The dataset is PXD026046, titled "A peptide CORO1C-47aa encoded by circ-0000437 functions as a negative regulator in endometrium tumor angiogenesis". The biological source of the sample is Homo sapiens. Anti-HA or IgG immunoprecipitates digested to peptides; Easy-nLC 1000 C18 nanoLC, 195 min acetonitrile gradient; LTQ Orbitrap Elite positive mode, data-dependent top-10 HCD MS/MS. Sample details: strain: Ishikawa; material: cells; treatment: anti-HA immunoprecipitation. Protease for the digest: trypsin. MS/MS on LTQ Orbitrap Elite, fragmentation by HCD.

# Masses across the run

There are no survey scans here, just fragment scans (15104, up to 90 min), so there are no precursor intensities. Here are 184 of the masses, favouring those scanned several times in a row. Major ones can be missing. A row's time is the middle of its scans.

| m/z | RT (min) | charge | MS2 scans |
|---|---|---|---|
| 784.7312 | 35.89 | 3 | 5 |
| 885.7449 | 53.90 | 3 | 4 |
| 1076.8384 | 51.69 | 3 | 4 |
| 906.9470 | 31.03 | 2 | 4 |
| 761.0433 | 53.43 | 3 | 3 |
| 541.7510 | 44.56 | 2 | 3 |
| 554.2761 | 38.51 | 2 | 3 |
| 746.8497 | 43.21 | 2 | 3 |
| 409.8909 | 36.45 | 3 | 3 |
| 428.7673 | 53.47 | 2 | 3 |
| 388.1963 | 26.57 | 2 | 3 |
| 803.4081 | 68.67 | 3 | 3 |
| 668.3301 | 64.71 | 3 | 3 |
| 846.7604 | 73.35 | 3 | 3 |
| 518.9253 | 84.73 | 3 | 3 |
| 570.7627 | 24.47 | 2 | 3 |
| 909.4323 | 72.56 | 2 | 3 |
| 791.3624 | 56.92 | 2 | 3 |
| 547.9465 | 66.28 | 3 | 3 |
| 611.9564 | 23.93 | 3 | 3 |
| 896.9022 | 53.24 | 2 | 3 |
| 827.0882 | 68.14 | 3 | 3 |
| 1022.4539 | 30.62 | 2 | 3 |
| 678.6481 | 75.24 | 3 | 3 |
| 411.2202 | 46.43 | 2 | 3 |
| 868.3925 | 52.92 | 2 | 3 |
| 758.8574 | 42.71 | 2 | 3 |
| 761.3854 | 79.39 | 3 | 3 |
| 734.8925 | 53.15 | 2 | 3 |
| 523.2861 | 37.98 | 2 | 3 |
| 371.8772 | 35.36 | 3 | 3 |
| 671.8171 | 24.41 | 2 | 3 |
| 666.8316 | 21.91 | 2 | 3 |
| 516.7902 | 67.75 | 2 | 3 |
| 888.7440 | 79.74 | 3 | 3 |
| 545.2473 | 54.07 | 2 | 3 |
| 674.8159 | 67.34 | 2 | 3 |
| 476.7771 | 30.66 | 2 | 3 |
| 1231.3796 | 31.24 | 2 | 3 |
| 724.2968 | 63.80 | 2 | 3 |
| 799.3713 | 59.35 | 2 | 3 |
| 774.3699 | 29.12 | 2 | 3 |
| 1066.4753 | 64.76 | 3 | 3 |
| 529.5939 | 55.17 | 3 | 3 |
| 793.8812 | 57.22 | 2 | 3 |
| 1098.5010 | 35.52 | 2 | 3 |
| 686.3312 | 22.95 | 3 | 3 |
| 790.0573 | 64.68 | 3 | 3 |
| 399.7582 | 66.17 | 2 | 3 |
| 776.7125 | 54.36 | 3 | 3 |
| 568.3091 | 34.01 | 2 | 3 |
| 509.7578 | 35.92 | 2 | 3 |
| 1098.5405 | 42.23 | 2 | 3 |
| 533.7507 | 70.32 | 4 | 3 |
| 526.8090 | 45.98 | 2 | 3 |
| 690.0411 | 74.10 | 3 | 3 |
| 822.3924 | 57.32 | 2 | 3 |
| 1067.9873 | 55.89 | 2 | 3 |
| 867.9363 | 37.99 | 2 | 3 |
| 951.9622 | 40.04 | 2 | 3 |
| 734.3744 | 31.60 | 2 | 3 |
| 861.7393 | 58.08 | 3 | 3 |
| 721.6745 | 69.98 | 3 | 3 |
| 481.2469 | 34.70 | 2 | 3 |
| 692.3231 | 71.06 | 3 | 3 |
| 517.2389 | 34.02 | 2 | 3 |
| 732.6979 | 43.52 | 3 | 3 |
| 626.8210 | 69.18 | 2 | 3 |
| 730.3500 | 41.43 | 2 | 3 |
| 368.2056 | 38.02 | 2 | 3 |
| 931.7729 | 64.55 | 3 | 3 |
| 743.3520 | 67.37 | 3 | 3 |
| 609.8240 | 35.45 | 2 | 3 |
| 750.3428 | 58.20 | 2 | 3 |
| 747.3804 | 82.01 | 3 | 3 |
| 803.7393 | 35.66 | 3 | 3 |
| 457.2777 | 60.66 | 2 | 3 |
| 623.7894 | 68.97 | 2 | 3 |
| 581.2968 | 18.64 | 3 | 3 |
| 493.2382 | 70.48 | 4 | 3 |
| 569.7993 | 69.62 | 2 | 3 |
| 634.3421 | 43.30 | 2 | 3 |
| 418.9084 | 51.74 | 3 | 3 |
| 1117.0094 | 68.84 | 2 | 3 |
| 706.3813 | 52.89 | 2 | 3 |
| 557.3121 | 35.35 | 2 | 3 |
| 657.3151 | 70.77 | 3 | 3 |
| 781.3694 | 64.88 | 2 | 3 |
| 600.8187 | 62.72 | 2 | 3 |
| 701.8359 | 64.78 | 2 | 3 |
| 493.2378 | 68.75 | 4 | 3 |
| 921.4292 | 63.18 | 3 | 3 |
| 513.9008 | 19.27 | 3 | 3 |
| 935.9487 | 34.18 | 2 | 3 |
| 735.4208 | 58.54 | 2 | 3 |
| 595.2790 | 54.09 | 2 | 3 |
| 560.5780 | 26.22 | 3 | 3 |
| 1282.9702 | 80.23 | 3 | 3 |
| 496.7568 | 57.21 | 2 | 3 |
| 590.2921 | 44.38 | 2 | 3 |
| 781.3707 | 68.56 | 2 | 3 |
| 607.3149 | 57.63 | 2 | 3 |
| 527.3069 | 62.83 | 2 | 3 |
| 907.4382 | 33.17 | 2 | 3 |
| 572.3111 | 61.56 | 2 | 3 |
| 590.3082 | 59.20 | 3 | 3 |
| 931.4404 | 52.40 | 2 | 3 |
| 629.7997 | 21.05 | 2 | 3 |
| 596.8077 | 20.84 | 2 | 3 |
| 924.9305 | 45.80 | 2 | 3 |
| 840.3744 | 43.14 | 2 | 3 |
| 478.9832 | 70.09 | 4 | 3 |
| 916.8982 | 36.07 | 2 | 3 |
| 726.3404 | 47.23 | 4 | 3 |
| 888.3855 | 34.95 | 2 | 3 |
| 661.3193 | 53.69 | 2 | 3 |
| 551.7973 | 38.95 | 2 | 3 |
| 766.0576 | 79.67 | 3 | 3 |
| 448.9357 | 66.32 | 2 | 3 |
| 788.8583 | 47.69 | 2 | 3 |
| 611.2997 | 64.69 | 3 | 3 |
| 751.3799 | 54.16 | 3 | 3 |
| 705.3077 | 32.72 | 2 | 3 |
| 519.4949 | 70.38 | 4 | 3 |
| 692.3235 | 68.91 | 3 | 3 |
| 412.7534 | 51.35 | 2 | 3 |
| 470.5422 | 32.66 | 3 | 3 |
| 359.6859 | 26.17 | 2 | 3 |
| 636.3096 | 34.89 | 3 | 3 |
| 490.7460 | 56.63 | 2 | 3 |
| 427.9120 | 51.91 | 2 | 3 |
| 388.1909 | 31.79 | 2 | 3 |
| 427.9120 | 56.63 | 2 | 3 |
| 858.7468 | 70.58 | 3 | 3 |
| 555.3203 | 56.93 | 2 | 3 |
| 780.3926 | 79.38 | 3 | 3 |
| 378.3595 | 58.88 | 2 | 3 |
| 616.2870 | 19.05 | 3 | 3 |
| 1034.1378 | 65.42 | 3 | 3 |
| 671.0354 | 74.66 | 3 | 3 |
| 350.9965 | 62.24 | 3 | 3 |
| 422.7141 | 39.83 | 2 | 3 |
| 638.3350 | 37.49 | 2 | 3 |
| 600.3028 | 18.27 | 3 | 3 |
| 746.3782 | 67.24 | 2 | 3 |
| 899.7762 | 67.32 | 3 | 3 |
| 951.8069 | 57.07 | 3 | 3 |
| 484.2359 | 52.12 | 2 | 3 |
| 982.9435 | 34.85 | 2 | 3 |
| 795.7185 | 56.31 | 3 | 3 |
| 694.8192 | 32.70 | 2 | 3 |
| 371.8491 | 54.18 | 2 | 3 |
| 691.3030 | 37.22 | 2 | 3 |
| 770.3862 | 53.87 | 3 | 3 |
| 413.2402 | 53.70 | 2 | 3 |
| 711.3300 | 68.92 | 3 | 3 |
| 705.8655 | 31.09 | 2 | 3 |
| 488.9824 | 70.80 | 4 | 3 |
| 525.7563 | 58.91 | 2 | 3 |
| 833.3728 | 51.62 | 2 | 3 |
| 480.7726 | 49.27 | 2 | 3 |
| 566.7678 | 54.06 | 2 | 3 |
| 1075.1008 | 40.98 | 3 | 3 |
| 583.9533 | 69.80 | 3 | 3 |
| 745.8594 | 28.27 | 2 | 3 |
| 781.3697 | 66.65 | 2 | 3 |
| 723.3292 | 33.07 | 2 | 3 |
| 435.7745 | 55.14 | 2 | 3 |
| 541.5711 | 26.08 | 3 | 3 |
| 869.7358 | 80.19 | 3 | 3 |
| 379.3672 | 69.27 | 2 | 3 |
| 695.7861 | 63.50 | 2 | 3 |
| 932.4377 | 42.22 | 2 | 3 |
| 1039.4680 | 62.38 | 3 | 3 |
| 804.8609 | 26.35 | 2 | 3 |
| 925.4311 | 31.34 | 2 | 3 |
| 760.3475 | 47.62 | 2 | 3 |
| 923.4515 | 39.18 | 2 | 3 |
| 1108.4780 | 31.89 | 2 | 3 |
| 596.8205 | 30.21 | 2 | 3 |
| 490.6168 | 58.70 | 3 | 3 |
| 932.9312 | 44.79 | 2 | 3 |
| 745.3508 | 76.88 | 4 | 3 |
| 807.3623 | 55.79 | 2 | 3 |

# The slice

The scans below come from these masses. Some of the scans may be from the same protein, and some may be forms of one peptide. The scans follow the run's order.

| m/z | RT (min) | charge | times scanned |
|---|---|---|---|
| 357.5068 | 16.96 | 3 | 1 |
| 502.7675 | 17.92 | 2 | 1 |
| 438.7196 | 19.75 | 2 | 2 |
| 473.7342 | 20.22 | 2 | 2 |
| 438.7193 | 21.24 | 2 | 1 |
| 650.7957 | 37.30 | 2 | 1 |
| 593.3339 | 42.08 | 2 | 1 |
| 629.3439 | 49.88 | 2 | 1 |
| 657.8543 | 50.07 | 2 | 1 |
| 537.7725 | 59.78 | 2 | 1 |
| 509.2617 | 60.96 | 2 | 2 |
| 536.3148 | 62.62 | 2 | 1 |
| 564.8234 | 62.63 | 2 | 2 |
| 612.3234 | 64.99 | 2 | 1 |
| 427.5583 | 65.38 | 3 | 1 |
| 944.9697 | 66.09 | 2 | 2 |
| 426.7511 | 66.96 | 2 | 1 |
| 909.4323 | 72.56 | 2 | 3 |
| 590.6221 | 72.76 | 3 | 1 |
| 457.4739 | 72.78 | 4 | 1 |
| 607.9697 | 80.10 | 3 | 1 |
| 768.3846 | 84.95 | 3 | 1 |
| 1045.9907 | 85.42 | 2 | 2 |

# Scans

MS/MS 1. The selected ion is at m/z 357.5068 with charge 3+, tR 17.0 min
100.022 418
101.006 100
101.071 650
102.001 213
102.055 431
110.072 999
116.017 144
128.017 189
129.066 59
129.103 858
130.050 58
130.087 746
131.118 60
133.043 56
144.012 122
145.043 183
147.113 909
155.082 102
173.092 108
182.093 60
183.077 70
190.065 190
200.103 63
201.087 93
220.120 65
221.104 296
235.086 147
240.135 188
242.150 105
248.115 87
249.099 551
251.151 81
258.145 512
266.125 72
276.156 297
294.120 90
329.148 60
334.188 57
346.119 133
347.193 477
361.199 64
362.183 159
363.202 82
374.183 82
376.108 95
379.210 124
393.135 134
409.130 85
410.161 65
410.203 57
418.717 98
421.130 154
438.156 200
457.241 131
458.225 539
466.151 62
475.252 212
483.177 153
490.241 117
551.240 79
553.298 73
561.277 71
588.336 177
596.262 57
Peak labels:
147.113 → y1
276.156 → y2
347.193 → y3
475.252 → y4
588.336 → y5
363.202 → y6++
346.119 → b2
483.177 → b3
596.262 → b4
129.103 → y1-H2O
130.087 → y1-NH3
258.145 → y2-H2O
457.241 → y4-H2O
458.225 → y4-NH3
418.717 → y7-NH3++
466.151 → b3-NH3
190.065 → a1
173.092 → AE-CO internal
183.077 → AE-H2O internal
200.103 → QA internal
201.087 → AE internal
242.150 → LQ internal
251.151 → HL internal
266.125 → QH internal
329.148 → QAE internal
379.210 → QHL internal
101.071 → Q immonium
102.055 → E immonium
110.072 → H immonium
133.043 → C(cam) immonium
Best candidate: (cam)-C(cam)QHLQAEK
Confidence: 0.70
Protein: Myosin-9 (MYH9, P35579), if the peptide is right

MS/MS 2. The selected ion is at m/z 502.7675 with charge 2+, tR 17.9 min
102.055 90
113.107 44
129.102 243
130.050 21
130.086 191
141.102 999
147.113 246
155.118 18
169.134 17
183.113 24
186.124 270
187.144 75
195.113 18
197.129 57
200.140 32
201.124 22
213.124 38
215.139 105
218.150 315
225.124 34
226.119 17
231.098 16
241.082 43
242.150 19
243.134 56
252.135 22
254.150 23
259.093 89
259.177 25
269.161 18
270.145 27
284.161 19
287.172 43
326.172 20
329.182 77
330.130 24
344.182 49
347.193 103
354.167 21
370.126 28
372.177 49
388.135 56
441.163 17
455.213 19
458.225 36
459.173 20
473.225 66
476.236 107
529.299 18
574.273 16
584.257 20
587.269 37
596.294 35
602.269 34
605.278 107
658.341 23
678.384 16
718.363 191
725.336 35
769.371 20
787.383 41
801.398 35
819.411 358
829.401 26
Peak labels:
147.113 → y1
218.150 → y2
347.193 → y3
476.236 → y4
605.278 → y5
718.363 → y6
819.411 → y7
186.124 → b1
287.172 → b2
529.299 → b4
658.341 → b5
787.383 → b6
129.102 → y1-H2O
130.086 → y1-NH3
200.140 → y2-H2O
201.124 → y2-NH3
329.182 → y3-H2O
458.225 → y4-H2O
587.269 → y5-H2O
801.398 → y7-H2O
269.161 → b2-H2O
270.145 → b2-NH3
769.371 → b6-H2O
259.177 → a2
187.144 → TL-CO internal
197.129 → TL-H2O internal
215.139 → TL internal
225.124 → LE-H2O internal
231.098 → EE-CO internal
241.082 → EE-H2O internal
243.134 → LE internal
259.093 → EE internal
326.172 → TLE-H2O internal
330.130 → EEA internal
344.182 → TLE internal
354.167 → LEE-H2O internal
370.126 → EEE-H2O internal
372.177 → LEE internal
388.135 → EEE internal
459.173 → EEEA internal
473.225 → TLEE internal
102.055 → E immonium
Best candidate: (cam)-KTLEEEAK
Confidence: 0.90
Protein: Myosin-9 (MYH9, P35579)

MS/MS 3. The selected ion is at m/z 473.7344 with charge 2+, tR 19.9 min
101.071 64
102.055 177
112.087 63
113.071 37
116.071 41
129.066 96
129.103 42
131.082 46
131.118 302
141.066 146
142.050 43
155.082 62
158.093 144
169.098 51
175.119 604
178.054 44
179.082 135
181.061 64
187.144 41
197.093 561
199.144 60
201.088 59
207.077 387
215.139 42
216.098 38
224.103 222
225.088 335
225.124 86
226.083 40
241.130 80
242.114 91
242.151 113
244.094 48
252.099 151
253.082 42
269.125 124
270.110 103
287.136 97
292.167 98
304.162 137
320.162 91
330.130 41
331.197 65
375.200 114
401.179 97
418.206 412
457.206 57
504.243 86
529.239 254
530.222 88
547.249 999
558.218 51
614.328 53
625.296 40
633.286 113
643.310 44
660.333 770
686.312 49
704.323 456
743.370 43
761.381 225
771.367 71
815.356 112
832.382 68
Peak labels:
175.119 → y1
304.162 → y2
418.206 → y3
547.249 → y4
660.333 → y5
761.381 → y6
287.136 → b2
643.310 → b5
401.179 → y3-NH3
529.239 → y4-H2O
530.222 → y4-NH3
743.370 → y6-H2O
269.125 → b2-H2O
270.110 → b2-NH3
625.296 → b5-H2O
158.093 → a1
187.144 → TL-CO internal
215.139 → TL internal
216.098 → EN-CO internal
226.083 → EN-H2O internal
244.094 → EN internal
101.071 → Q immonium
102.055 → E immonium
112.087 → R-NH3 immonium
Best candidate: (cam)-QTLENER
Confidence: 0.90
Protein: Myosin-9 (MYH9, P35579)

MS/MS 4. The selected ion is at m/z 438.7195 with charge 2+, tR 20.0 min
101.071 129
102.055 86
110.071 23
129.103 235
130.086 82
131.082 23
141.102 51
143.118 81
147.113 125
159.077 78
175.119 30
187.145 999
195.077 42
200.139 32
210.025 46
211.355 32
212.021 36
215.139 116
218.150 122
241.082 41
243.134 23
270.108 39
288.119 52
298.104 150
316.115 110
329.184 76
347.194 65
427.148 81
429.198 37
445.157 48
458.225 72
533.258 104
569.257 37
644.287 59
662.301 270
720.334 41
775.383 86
Against scan 2, this peptide measures about 128.10 Da lighter. Recurring here: that scan's y1, y2 and y3.
Peak labels:
147.113 → y1
218.150 → y2
347.194 → y3
533.258 → y4
662.301 → y5
775.383 → y6
215.139 → b2
129.103 → y1-H2O
130.086 → y1-NH3
200.139 → y2-H2O
329.184 → y3-H2O
644.287 → y5-H2O
187.145 → a2
243.134 → LE internal
288.119 → EE(cam)-CO internal
298.104 → EE(cam)-H2O internal
316.115 → EE(cam) internal
427.148 → EE(cam)E-H2O internal
429.198 → LEE(cam) internal
445.157 → EE(cam)E internal
102.055 → E immonium
Best candidate: TLEE(cam)EAK
Confidence: 0.65
Other candidates: TLE(cam)EEAK (0.10)
The fragments leave the site open.
Protein: Myosin-9 (MYH9, P35579), if the peptide is right

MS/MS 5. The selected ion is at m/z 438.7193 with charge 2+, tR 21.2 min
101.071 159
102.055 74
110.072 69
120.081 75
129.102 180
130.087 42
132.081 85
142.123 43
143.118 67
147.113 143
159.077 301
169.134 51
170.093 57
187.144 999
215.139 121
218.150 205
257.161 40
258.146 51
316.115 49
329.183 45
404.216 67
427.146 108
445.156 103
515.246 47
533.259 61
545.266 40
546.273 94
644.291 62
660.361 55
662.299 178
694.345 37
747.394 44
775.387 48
Peak labels:
147.113 → y1
218.150 → y2
404.216 → y3
533.259 → y4
662.299 → y5
775.387 → y6
215.139 → b2
129.102 → y1-H2O
130.087 → y1-NH3
515.246 → y4-H2O
644.291 → y5-H2O
187.144 → a2
316.115 → EE(cam) internal
427.146 → EEE(cam)-H2O internal
445.156 → EEE(cam) internal
102.055 → E immonium
Best candidate: TLEEE(cam)AK
Confidence: 0.60
Other candidates: TLEE(cam)EAK (0.15)
The fragments leave the site open.
Protein: Myosin-9 (MYH9, P35579), if the peptide is right

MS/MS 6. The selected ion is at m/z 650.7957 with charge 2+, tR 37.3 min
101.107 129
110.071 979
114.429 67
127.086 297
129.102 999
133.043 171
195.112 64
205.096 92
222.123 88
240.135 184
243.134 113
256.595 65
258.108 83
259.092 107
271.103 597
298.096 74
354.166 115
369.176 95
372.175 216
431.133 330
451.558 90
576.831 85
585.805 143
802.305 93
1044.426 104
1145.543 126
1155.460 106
Peak labels:
271.103 → y2
431.133 → y3
802.305 → y6
1044.426 → y8
1155.460 → y9-NH3
240.135 → b2-NH3
369.176 → b3-NH3
101.107 → a1
243.134 → EL internal
258.108 → QE internal
259.092 → EE internal
298.096 → C(cam)H internal
354.166 → ELE-H2O internal
372.175 → ELE internal
110.071 → H immonium
133.043 → C(cam) immonium
Best candidate: KQELEEIC(cam)HD
Confidence: 0.90
Protein: Myosin-9 (MYH9, P35579)

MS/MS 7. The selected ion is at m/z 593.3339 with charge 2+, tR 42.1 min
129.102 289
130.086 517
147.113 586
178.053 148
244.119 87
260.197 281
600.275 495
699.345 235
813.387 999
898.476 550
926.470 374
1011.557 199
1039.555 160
Peak labels:
147.113 → y1
260.197 → y2
600.275 → b4
699.345 → b5
813.387 → b6
926.470 → b7
1039.555 → b8
129.102 → y1-H2O
130.086 → y1-NH3
898.476 → a7
1011.557 → a8
Best candidate: (cam)-REQEVNILK
Confidence: 0.40
Other candidates: RE(cam)QEVNILK (0.15); REQE(cam)VNILK (0.15)
The fragments leave the site open.
Protein: Myosin-9 (MYH9, P35579), if the peptide is right

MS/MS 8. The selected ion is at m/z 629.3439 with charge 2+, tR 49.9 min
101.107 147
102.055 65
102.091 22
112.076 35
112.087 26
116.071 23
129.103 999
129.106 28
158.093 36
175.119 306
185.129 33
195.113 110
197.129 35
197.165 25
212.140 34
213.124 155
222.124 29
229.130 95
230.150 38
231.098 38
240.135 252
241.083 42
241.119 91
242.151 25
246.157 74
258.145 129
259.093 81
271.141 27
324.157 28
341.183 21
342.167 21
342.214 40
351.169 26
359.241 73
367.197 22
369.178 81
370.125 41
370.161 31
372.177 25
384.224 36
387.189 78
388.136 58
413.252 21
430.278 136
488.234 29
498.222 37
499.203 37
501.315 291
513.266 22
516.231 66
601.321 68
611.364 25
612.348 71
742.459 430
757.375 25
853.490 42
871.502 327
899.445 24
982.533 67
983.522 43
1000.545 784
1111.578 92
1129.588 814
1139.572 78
Peak labels:
175.119 → y1
246.157 → y2
359.241 → y3
430.278 → y4
501.315 → y5
742.459 → y7
871.502 → y8
1000.545 → y9
1129.588 → y10
258.145 → b2
387.189 → b3
516.231 → b4
757.375 → b6
899.445 → b8
158.093 → y1-NH3
229.130 → y2-NH3
342.214 → y3-NH3
413.252 → y4-NH3
612.348 → y6-NH3
853.490 → y8-H2O
982.533 → y9-H2O
983.522 → y9-NH3
1111.578 → y10-H2O
240.135 → b2-H2O
241.119 → b2-NH3
369.178 → b3-H2O
370.161 → b3-NH3
498.222 → b4-H2O
499.203 → b4-NH3
101.107 → a1
230.150 → a2
488.234 → a4
185.129 → AL internal
231.098 → EE-CO internal
241.083 → EE-H2O internal
242.151 → LQ internal
259.093 → EE internal
271.141 → QAA internal
370.125 → EEE-H2O internal
372.177 → EEL internal
384.224 → LQAA internal
388.136 → EEE internal
102.055 → E immonium
112.087 → R-NH3 immonium
Best candidate: KEEELQAALAR
Confidence: 0.99
Protein: Myosin-9 (MYH9, P35579) (or a close relative)

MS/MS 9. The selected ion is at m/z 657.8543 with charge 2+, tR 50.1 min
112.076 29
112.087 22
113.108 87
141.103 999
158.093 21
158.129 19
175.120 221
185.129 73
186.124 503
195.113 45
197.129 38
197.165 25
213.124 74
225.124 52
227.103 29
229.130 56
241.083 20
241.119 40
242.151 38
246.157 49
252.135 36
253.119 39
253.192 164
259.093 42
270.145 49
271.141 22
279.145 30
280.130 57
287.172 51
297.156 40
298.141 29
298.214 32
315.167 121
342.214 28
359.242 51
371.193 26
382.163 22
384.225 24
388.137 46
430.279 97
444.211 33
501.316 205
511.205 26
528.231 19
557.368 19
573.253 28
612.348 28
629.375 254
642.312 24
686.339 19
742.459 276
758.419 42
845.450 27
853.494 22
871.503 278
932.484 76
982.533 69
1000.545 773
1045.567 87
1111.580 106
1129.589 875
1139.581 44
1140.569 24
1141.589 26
Relative to scan 8, the neutral mass is about 57.02 Da heavier. The peaks in common include that scan's y2, y3, y4, y5, y7, y8, y9 and y10. Shifted by that mass: that scan's b2 to 315.167, b3 to 444.211, b4 to 573.253.
Peak labels:
175.120 → y1
246.157 → y2
359.242 → y3
430.279 → y4
501.316 → y5
629.375 → y6
742.459 → y7
871.503 → y8
1000.545 → y9
1129.589 → y10
186.124 → b1
315.167 → b2
444.211 → b3
573.253 → b4
686.339 → b5
158.093 → y1-NH3
229.130 → y2-NH3
342.214 → y3-NH3
612.348 → y6-NH3
853.494 → y8-H2O
982.533 → y9-H2O
1111.580 → y10-H2O
297.156 → b2-H2O
298.141 → b2-NH3
158.129 → a1
287.172 → a2
185.129 → AL internal
241.083 → EE-H2O internal
242.151 → LQ internal
259.093 → EE internal
271.141 → QAA internal
371.193 → ELQ internal
384.225 → LQAA internal
388.137 → EEE internal
112.087 → R-NH3 immonium
Best candidate: (cam)-KEEELQAALAR
Confidence: 0.90
Protein: Myosin-9 (MYH9, P35579) (or a close relative)

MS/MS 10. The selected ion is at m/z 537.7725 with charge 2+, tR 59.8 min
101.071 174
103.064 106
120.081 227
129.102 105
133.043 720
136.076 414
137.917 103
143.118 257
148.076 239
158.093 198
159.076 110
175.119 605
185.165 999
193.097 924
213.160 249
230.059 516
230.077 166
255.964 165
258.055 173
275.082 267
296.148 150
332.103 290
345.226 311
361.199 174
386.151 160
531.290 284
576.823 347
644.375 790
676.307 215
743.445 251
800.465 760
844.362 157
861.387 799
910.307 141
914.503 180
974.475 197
Peak labels:
175.119 → y1
345.226 → y3
531.290 → y4
644.375 → y5
743.445 → y6
800.465 → y7
914.503 → y8
275.082 → b2
332.103 → b3
158.093 → y1-NH3
258.055 → b2-NH3
133.043 → a1
185.165 → VL-CO internal
213.160 → VL internal
Best candidate: C(cam)NGVLE(cam)GIR
Confidence: 0.75
Protein: Myosin-9 (MYH9, P35579) (or a close relative), if the peptide is right

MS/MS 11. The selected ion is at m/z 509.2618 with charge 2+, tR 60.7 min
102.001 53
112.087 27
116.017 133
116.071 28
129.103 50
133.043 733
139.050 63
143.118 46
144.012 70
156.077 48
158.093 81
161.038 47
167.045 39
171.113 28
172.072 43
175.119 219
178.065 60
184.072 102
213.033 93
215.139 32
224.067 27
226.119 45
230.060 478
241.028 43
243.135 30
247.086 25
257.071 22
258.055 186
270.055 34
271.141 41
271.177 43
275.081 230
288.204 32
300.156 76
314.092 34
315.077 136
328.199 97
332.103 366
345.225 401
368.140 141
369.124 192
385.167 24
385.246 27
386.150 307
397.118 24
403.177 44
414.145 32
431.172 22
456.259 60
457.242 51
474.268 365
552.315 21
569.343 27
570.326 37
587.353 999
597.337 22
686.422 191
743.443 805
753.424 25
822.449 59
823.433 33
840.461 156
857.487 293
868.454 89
Peak labels:
175.119 → y1
288.204 → y2
345.225 → y3
474.268 → y4
587.353 → y5
686.422 → y6
743.443 → y7
857.487 → y8
275.081 → b2
332.103 → b3
431.172 → b4
158.093 → y1-NH3
271.177 → y2-NH3
328.199 → y3-NH3
456.259 → y4-H2O
457.242 → y4-NH3
569.343 → y5-H2O
570.326 → y5-NH3
840.461 → y8-NH3
257.071 → b2-H2O
258.055 → b2-NH3
314.092 → b3-H2O
315.077 → b3-NH3
414.145 → b4-NH3
133.043 → a1
247.086 → a2
403.177 → a4
143.118 → GI-CO internal
171.113 → GI internal
172.072 → NG internal
215.139 → LE-CO internal
243.135 → LE internal
271.141 → NGV internal
300.156 → LEG internal
112.087 → R-NH3 immonium
Best candidate: C(cam)NGVLEGIR
Confidence: 0.99
Protein: Myosin-9 (MYH9, P35579) (or a close relative)

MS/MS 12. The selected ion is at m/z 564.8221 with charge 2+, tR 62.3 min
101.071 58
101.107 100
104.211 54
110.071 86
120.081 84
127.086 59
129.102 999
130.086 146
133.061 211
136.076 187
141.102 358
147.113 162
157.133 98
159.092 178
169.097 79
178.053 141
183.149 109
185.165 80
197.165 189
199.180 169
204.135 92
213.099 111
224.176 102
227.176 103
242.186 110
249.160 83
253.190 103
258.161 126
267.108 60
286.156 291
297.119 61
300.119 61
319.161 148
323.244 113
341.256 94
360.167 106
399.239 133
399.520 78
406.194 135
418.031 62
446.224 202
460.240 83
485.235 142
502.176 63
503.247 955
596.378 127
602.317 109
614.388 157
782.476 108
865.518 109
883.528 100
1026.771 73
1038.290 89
Peak labels:
147.113 → y1
319.161 → y2
406.194 → y3
503.247 → y4
602.317 → y5
242.186 → b2
341.256 → b3
129.102 → y1-H2O
130.086 → y1-NH3
485.235 → y4-H2O
224.176 → b2-H2O
323.244 → b3-H2O
101.107 → a1
399.239 → LVW internal
159.092 → W immonium
Best candidate: KLVWVPSD(cam)K
Confidence: 0.75
Protein: Myosin-9 (MYH9, P35579), if the peptide is right

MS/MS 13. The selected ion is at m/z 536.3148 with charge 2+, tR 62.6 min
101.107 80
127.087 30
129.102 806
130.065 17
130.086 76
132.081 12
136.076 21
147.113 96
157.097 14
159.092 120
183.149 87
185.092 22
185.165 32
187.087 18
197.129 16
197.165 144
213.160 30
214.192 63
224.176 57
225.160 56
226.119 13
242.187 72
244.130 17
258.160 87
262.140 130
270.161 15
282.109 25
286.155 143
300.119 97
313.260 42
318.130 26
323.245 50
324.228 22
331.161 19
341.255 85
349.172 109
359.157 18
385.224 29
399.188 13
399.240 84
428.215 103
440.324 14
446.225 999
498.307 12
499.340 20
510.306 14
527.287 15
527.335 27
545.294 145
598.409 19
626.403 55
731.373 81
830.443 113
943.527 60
Peak labels:
147.113 → y1
262.140 → y2
349.172 → y3
446.225 → y4
545.294 → y5
731.373 → y6
830.443 → y7
943.527 → y8
242.187 → b2
341.255 → b3
527.335 → b4
626.403 → b5
129.102 → y1-H2O
130.086 → y1-NH3
244.130 → y2-H2O
331.161 → y3-H2O
428.215 → y4-H2O
527.287 → y5-H2O
224.176 → b2-H2O
225.160 → b2-NH3
323.245 → b3-H2O
324.228 → b3-NH3
510.306 → b4-NH3
101.107 → a1
214.192 → a2
313.260 → a3
499.340 → a4
598.409 → a5
157.097 → PS-CO internal
185.092 → PS internal
185.165 → LV-CO internal
197.129 → VP internal
213.160 → LV internal
258.160 → VW-CO internal
282.109 → PSD-H2O internal
286.155 → VW internal
300.119 → PSD internal
385.224 → VWV internal
399.188 → VPSD internal
399.240 → LVW internal
498.307 → LVWV internal
159.092 → W immonium
Best candidate: KLVWVPSDK
Confidence: 0.99
Protein: Myosin-9 (MYH9, P35579)

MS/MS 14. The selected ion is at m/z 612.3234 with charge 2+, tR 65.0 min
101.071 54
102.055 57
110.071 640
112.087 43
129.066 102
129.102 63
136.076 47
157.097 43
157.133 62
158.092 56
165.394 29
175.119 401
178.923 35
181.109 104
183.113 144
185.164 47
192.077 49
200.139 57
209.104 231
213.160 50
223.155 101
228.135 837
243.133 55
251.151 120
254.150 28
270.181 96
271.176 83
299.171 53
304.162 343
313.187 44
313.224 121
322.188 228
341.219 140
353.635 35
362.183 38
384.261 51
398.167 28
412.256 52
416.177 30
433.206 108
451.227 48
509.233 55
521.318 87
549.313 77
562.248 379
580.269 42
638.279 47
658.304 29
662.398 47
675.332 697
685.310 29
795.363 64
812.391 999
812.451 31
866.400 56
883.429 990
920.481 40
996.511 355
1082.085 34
Peak labels:
175.119 → y1
304.162 → y2
433.206 → y3
562.248 → y4
675.332 → y5
812.391 → y6
883.429 → y7
996.511 → y8
129.066 → b2
228.135 → b3
341.219 → b4
412.256 → b5
549.313 → b6
662.398 → b7
920.481 → b9
158.092 → y1-NH3
416.177 → y3-NH3
658.304 → y5-NH3
795.363 → y6-NH3
866.400 → y7-NH3
101.071 → a2
200.139 → a3
313.224 → a4
384.261 → a5
521.318 → a6
129.102 → GV-CO internal
157.097 → GV internal
181.109 → AH-CO internal
185.164 → VL-CO internal
209.104 → AH internal
213.160 → VL internal
223.155 → HL-CO internal
243.133 → LE internal
251.151 → HL internal
270.181 → GVL internal
322.188 → LAH internal
451.227 → AHLE internal
509.233 → HLEE internal
102.055 → E immonium
110.071 → H immonium
112.087 → R-NH3 immonium
Best candidate: AGVLAHLEEER
Confidence: 0.99
Protein: Myosin-9 (MYH9, P35579) (or a close relative)

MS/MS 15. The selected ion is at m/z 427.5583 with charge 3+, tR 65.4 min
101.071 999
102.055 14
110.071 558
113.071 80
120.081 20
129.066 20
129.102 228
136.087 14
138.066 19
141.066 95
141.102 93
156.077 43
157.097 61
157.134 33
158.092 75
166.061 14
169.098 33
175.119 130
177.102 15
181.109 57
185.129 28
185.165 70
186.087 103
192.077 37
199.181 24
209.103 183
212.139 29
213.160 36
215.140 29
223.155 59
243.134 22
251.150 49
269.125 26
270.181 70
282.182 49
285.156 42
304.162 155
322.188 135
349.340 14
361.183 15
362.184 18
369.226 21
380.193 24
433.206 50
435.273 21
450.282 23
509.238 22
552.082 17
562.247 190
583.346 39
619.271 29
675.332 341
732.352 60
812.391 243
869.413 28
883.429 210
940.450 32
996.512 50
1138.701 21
Relative to scan 14, this peptide measures about 57.02 Da heavier. Recurring here: scan 14's y1, y2, y3, y4, y5, y6, y7 and y8. Shifted by that mass: scan 14's b2 to 186.087, b3 to 285.156.
Peak labels:
175.119 → y1
304.162 → y2
433.206 → y3
562.247 → y4
675.332 → y5
812.391 → y6
883.429 → y7
996.512 → y8
129.066 → b1
186.087 → b2
285.156 → b3
101.071 → a1
158.092 → a2
129.102 → GV-CO internal
157.097 → GV internal
157.134 → LA-CO internal
181.109 → AH-CO internal
185.129 → LA internal
185.165 → VL-CO internal
209.103 → AH internal
213.160 → VL internal
215.140 → LE-CO internal
223.155 → HL-CO internal
243.134 → LE internal
251.150 → HL internal
270.181 → GVL internal
322.188 → LAH internal
362.184 → HLE-H2O internal
380.193 → HLE internal
435.273 → LAHL internal
509.238 → HLEE internal
102.055 → E immonium
110.071 → H immonium
Best candidate: (cam)-AGVLAHLEEER
Confidence: 0.85
Protein: Myosin-9 (MYH9, P35579) (or a close relative)

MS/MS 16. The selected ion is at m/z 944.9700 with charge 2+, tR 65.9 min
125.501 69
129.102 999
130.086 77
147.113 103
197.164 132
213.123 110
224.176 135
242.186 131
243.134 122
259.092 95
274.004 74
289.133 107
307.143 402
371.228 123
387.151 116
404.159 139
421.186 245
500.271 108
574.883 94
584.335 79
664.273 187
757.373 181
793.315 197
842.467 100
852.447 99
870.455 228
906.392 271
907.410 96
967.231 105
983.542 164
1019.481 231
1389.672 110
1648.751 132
Peak labels:
147.113 → y1
307.143 → y2
421.186 → y3
664.273 → y5
793.315 → y6
906.392 → y7
1019.481 → y8
1389.672 → y11
242.186 → b2
371.228 → b3
500.271 → b4
757.373 → b6
870.455 → b7
983.542 → b8
129.102 → y1-H2O
130.086 → y1-NH3
289.133 → y2-H2O
404.159 → y3-NH3
224.176 → b2-H2O
852.447 → b7-H2O
842.467 → a7
243.134 → LE internal
259.092 → EE internal
387.151 → EEQ internal
Best candidate: KLEEEQIILEDQNC(cam)K
Confidence: 0.99
Protein: Myosin-9 (MYH9, P35579)

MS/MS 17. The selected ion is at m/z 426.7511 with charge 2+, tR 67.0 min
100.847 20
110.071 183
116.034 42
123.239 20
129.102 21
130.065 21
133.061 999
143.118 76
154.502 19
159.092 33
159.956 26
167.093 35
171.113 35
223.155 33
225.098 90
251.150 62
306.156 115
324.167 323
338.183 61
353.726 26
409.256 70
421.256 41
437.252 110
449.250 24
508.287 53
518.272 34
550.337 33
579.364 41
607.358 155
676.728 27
Peak labels:
133.061 → y1
324.167 → b3
437.252 → b4
550.337 → b5
607.358 → b6
116.034 → y1-NH3
306.156 → b3-H2O
409.256 → a4
579.364 → a6
143.118 → LG-CO internal
171.113 → LG internal
223.155 → HL-CO internal
225.098 → SH internal
251.150 → HL internal
338.183 → SHL internal
421.256 → HLLG internal
110.071 → H immonium
Best candidate: VSHLLGIN
Confidence: 0.98
Protein: Myosin-9 (MYH9, P35579)

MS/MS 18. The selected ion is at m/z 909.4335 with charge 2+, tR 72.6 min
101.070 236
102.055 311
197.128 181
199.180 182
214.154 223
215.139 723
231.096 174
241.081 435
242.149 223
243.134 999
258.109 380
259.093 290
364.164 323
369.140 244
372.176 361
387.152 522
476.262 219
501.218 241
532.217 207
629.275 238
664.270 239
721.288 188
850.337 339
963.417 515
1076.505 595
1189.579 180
Peak labels:
664.270 → y5
850.337 → y6
963.417 → y7
1076.505 → y8
1189.579 → y9
243.134 → b2
372.176 → b3
501.218 → b4
629.275 → b5
532.217 → y4-NH3
215.139 → a2
214.154 → QI-CO internal
231.096 → EE-CO internal
241.081 → EE-H2O internal
242.149 → QI internal
258.109 → EQ internal
259.093 → EE internal
369.140 → EEQ-H2O internal
387.152 → EEQ internal
101.070 → Q immonium
102.055 → E immonium
Best candidate: LEEEQIILE(cam)DQNC(cam)K
Confidence: 0.50
Other candidates: LEEEQIILED(cam)QNC(cam)K (0.25)
The fragments leave the site open.
Protein: Myosin-9 (MYH9, P35579), if the peptide is right

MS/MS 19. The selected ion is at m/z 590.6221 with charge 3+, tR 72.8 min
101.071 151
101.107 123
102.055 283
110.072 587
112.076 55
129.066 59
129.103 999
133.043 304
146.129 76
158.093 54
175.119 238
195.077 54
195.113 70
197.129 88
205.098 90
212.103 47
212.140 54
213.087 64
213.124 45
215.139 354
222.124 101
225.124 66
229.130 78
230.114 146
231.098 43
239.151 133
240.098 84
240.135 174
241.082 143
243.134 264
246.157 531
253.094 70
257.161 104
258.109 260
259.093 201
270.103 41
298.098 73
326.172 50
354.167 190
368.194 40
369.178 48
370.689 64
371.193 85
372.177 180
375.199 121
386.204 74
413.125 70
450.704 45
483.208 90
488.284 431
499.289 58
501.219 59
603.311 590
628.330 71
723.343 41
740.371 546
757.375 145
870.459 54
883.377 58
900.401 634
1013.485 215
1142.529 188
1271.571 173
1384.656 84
Compared with scan 6, the neutral mass is about 469.27 Da heavier. Shifted by that mass: that scan's y2 to 740.371 (y6 here), y3 to 900.401 (y7 here), y6 to 1271.571 (y10 here).
Peak labels:
175.119 → y1
246.157 → y2
375.199 → y3
488.284 → y4
603.311 → y5
740.371 → y6
370.689 → y6++
900.401 → y7
450.704 → y7++
1013.485 → y8
1142.529 → y9
1271.571 → y10
1384.656 → y11
257.161 → b2
386.204 → b3
499.289 → b4
628.330 → b5
757.375 → b6
870.459 → b7
158.093 → y1-NH3
229.130 → y2-NH3
723.343 → y6-NH3
883.377 → y7-NH3
239.151 → b2-H2O
240.135 → b2-NH3
368.194 → b3-H2O
369.178 → b3-NH3
101.107 → a1
215.139 → EL-CO internal
225.124 → EL-H2O internal
230.114 → QE-CO internal
231.098 → EE-CO internal
240.098 → QE-H2O internal
241.082 → EE-H2O internal
243.134 → EL internal
253.094 → HD internal
258.109 → QE internal
259.093 → EE internal
270.103 → C(cam)H-CO internal
298.098 → C(cam)H internal
354.167 → ELE-H2O internal
371.193 → QEL internal
372.177 → ELE internal
413.125 → C(cam)HD internal
501.219 → ELEE internal
101.071 → Q immonium
102.055 → E immonium
110.072 → H immonium
133.043 → C(cam) immonium
Best candidate: KQELEEIC(cam)HDLEAR
Confidence: 0.99
Protein: Myosin-9 (MYH9, P35579)

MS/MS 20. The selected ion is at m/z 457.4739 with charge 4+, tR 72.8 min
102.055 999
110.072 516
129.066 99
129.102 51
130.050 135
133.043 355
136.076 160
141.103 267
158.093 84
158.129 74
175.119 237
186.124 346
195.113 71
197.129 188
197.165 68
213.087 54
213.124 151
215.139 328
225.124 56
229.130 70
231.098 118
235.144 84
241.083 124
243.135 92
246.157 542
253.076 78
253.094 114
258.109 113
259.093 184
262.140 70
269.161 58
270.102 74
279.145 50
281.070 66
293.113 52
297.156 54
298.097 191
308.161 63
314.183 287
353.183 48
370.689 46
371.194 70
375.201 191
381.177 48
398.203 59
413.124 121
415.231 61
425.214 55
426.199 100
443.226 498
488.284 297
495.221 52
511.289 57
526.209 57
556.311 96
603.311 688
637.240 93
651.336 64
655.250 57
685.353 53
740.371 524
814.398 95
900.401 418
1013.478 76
Against scan 19, the neutral mass is about 57.02 Da heavier. Shared peaks include that scan's y2, y3, y4, y5, y6, y6++, y7 and y8. Moved by the same mass: that scan's b2 to 314.183, b3 to 443.226, b4 to 556.311, b5 to 685.353, b6 to 814.398.
Peak labels:
175.119 → y1
246.157 → y2
375.201 → y3
488.284 → y4
603.311 → y5
740.371 → y6
370.689 → y6++
900.401 → y7
1013.478 → y8
186.124 → b1
314.183 → b2
443.226 → b3
556.311 → b4
685.353 → b5
814.398 → b6
158.093 → y1-NH3
229.130 → y2-NH3
297.156 → b2-NH3
425.214 → b3-H2O
426.199 → b3-NH3
158.129 → a1
415.231 → a3
215.139 → EL-CO internal
225.124 → EL-H2O internal
231.098 → EE-CO internal
241.083 → EE-H2O internal
243.135 → EL internal
253.094 → HD internal
258.109 → QE internal
259.093 → EE internal
270.102 → C(cam)H-CO internal
298.097 → C(cam)H internal
353.183 → QEL-H2O internal
371.194 → QEL internal
413.124 → C(cam)HD internal
495.221 → HDLE internal
526.209 → IC(cam)HD internal
102.055 → E immonium
110.072 → H immonium
133.043 → C(cam) immonium
Best candidate: (cam)-KQELEEIC(cam)HDLEAR
Confidence: 0.90
Protein: Myosin-9 (MYH9, P35579)

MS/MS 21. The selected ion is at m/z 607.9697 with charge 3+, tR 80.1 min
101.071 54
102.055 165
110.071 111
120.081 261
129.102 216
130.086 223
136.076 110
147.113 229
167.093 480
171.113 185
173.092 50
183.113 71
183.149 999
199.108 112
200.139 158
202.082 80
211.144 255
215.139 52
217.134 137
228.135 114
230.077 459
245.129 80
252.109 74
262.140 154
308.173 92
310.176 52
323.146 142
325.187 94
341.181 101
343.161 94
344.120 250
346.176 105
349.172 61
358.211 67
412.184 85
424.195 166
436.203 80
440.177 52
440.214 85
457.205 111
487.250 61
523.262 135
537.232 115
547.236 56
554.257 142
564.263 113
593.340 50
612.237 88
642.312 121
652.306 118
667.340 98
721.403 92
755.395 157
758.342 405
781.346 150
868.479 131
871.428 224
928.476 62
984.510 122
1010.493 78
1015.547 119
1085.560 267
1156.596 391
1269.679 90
Peak labels:
147.113 → y1
358.211 → y3
487.250 → y4
928.476 → y8
424.195 → b4
523.262 → b5
262.140 → b5++
652.306 → b6
781.346 → b7
129.102 → y1-H2O
130.086 → y1-NH3
341.181 → y3-NH3
101.071 → Q immonium
102.055 → E immonium
110.071 → H immonium
Best candidate: HSQAVEELAEQLEQT(-h2o)K
Confidence: 0.85
Protein: Myosin-9 (MYH9, P35579)

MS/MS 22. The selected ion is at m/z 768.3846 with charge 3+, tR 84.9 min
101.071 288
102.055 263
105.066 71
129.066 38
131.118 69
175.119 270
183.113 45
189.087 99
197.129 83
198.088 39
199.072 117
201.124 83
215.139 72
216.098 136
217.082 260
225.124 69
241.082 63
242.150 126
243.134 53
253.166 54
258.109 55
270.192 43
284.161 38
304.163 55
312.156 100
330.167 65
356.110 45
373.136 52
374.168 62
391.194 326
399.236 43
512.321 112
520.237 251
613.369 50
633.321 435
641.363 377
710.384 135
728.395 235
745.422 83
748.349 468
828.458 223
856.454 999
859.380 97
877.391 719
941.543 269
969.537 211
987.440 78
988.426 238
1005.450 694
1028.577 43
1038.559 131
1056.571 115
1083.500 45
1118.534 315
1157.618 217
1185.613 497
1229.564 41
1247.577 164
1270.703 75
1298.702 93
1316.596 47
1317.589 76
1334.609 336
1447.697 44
Peak labels:
175.119 → y1
304.163 → y2
391.194 → y3
520.237 → y4
633.321 → y5
748.349 → y6
877.391 → y7
1005.450 → y8
1118.534 → y9
1247.577 → y10
1334.609 → y11
1447.697 → y12
270.192 → b2
399.236 → b3
512.321 → b4
641.363 → b5
728.395 → b6
856.454 → b7
969.537 → b8
1056.571 → b9
1185.613 → b10
1298.702 → b11
374.168 → y3-NH3
859.380 → y7-H2O
987.440 → y8-H2O
988.426 → y8-NH3
1229.564 → y10-H2O
1316.596 → y11-H2O
1317.589 → y11-NH3
253.166 → b2-NH3
710.384 → b6-H2O
1038.559 → b9-H2O
613.369 → a5
828.458 → a7
941.543 → a8
1028.577 → a9
1157.618 → a10
1270.703 → a11
183.113 → IS-H2O internal
189.087 → ES-CO internal
198.088 → SQ-H2O internal
199.072 → ES-H2O internal
201.124 → IS internal
215.139 → EL-CO internal
216.098 → SQ internal
217.082 → ES internal
225.124 → EL-H2O internal
242.150 → QI internal
243.134 → EL internal
258.109 → QE internal
312.156 → LES-H2O internal
330.167 → LES internal
373.136 → QED internal
101.071 → Q immonium
102.055 → E immonium
Best candidate: IRELESQISELQEDLESER
Confidence: 0.99
Protein: Myosin-9 (MYH9, P35579)

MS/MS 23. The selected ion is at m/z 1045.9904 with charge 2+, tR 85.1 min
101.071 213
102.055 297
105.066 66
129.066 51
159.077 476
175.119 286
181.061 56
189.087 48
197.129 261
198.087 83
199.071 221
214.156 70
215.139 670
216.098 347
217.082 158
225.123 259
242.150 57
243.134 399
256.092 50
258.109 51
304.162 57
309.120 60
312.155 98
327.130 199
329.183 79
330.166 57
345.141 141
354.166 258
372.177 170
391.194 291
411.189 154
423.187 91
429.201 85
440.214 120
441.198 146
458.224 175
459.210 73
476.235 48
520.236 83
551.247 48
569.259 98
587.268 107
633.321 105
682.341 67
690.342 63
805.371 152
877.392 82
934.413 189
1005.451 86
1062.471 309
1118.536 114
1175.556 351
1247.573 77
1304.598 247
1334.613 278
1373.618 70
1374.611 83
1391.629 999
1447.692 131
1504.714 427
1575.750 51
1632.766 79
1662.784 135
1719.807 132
Against scan 22, the neutral mass is about 212.17 Da lighter. Recurring here: that scan's y1, y2, y3, y4 and y5.
Peak labels:
175.119 → y1
304.162 → y2
391.194 → y3
520.236 → y4
633.321 → y5
805.371 → y6
934.413 → y7
1062.471 → y8
1175.556 → y9
1304.598 → y10
1391.629 → y11
1504.714 → y12
1632.766 → y13
1719.807 → y14
243.134 → b2
372.177 → b3
459.210 → b4
587.268 → b5
1373.618 → y11-H2O
1374.611 → y11-NH3
225.123 → b2-H2O
354.166 → b3-H2O
441.198 → b4-H2O
569.259 → b5-H2O
682.341 → b6-H2O
102.055 → a1
215.139 → a2
189.087 → ES-CO internal
198.087 → SQ-H2O internal
199.071 → ES-H2O internal
214.156 → QI-CO internal
216.098 → SQ internal
217.082 → ES internal
242.150 → QI internal
258.109 → QE internal
312.155 → LES-H2O internal
327.130 → ESQ-H2O internal
329.183 → SQI internal
330.166 → LES internal
345.141 → ESQ internal
458.224 → LESQ internal
101.071 → Q immonium
Best candidate: ELESQISELQED(cam)LESER
Confidence: 0.70
Protein: Myosin-9 (MYH9, P35579), if the peptide is right

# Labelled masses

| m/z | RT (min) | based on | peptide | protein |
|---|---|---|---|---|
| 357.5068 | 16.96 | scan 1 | (cam)-C(cam)QHLQAEK (uncertain) | MYH9, if the peptide is right |
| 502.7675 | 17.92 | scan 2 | (cam)-KTLEEEAK | MYH9 |
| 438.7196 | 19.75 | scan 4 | TLEE(cam)EAK (uncertain) | MYH9, if the peptide is right |
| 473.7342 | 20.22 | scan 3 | (cam)-QTLENER | MYH9 |
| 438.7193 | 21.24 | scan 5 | TLEEE(cam)AK (uncertain) | MYH9, if the peptide is right |
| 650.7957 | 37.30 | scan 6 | KQELEEIC(cam)HD | MYH9 |
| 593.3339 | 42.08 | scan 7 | (cam)-REQEVNILK (only a guess) | MYH9, if the peptide is right |
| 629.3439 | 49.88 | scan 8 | KEEELQAALAR | MYH9 (or a close relative) |
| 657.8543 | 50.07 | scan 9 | (cam)-KEEELQAALAR | MYH9 (or a close relative) |
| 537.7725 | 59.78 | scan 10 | C(cam)NGVLE(cam)GIR (uncertain) | MYH9 (or a close relative), if the peptide is right |
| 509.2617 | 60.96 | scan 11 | C(cam)NGVLEGIR | MYH9 (or a close relative) |
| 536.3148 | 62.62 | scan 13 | KLVWVPSDK | MYH9 |
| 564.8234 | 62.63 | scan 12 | KLVWVPSD(cam)K (uncertain) | MYH9, if the peptide is right |
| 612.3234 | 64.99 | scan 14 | AGVLAHLEEER | MYH9 (or a close relative) |
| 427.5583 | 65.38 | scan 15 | (cam)-AGVLAHLEEER | MYH9 (or a close relative) |
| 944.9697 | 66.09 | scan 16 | KLEEEQIILEDQNC(cam)K | MYH9 |
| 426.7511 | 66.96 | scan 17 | VSHLLGIN | MYH9 |
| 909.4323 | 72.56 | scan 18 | LEEEQIILE(cam)DQNC(cam)K (only a guess) | MYH9, if the peptide is right |
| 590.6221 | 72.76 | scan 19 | KQELEEIC(cam)HDLEAR | MYH9 |
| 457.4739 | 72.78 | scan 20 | (cam)-KQELEEIC(cam)HDLEAR | MYH9 |
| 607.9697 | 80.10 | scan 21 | HSQAVEELAEQLEQT(-h2o)K | MYH9 |
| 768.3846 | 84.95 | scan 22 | IRELESQISELQEDLESER | MYH9 |
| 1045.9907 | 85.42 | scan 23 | ELESQISELQED(cam)LESER (uncertain) | MYH9, if the peptide is right |

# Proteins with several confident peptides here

- Scans 2, 3, 6, 8, 9, 11, 13, 14, 15, 16, 17, 19, 20, 21 and 22: 12 peptides of Myosin-9 (MYH9, P35579). These scans cover residues 30-38, 374-381, 694-702, 765-775, 910-923, 975-989, 1081-1091, 1106-1124, 1174-1181, 1194-1209 and 1220-1226 of its 1960 residues. 3 of the peptides could also come from a close relative. Scans 1, 4, 5, 7, 10, 12, 18 and 23 may belong here too.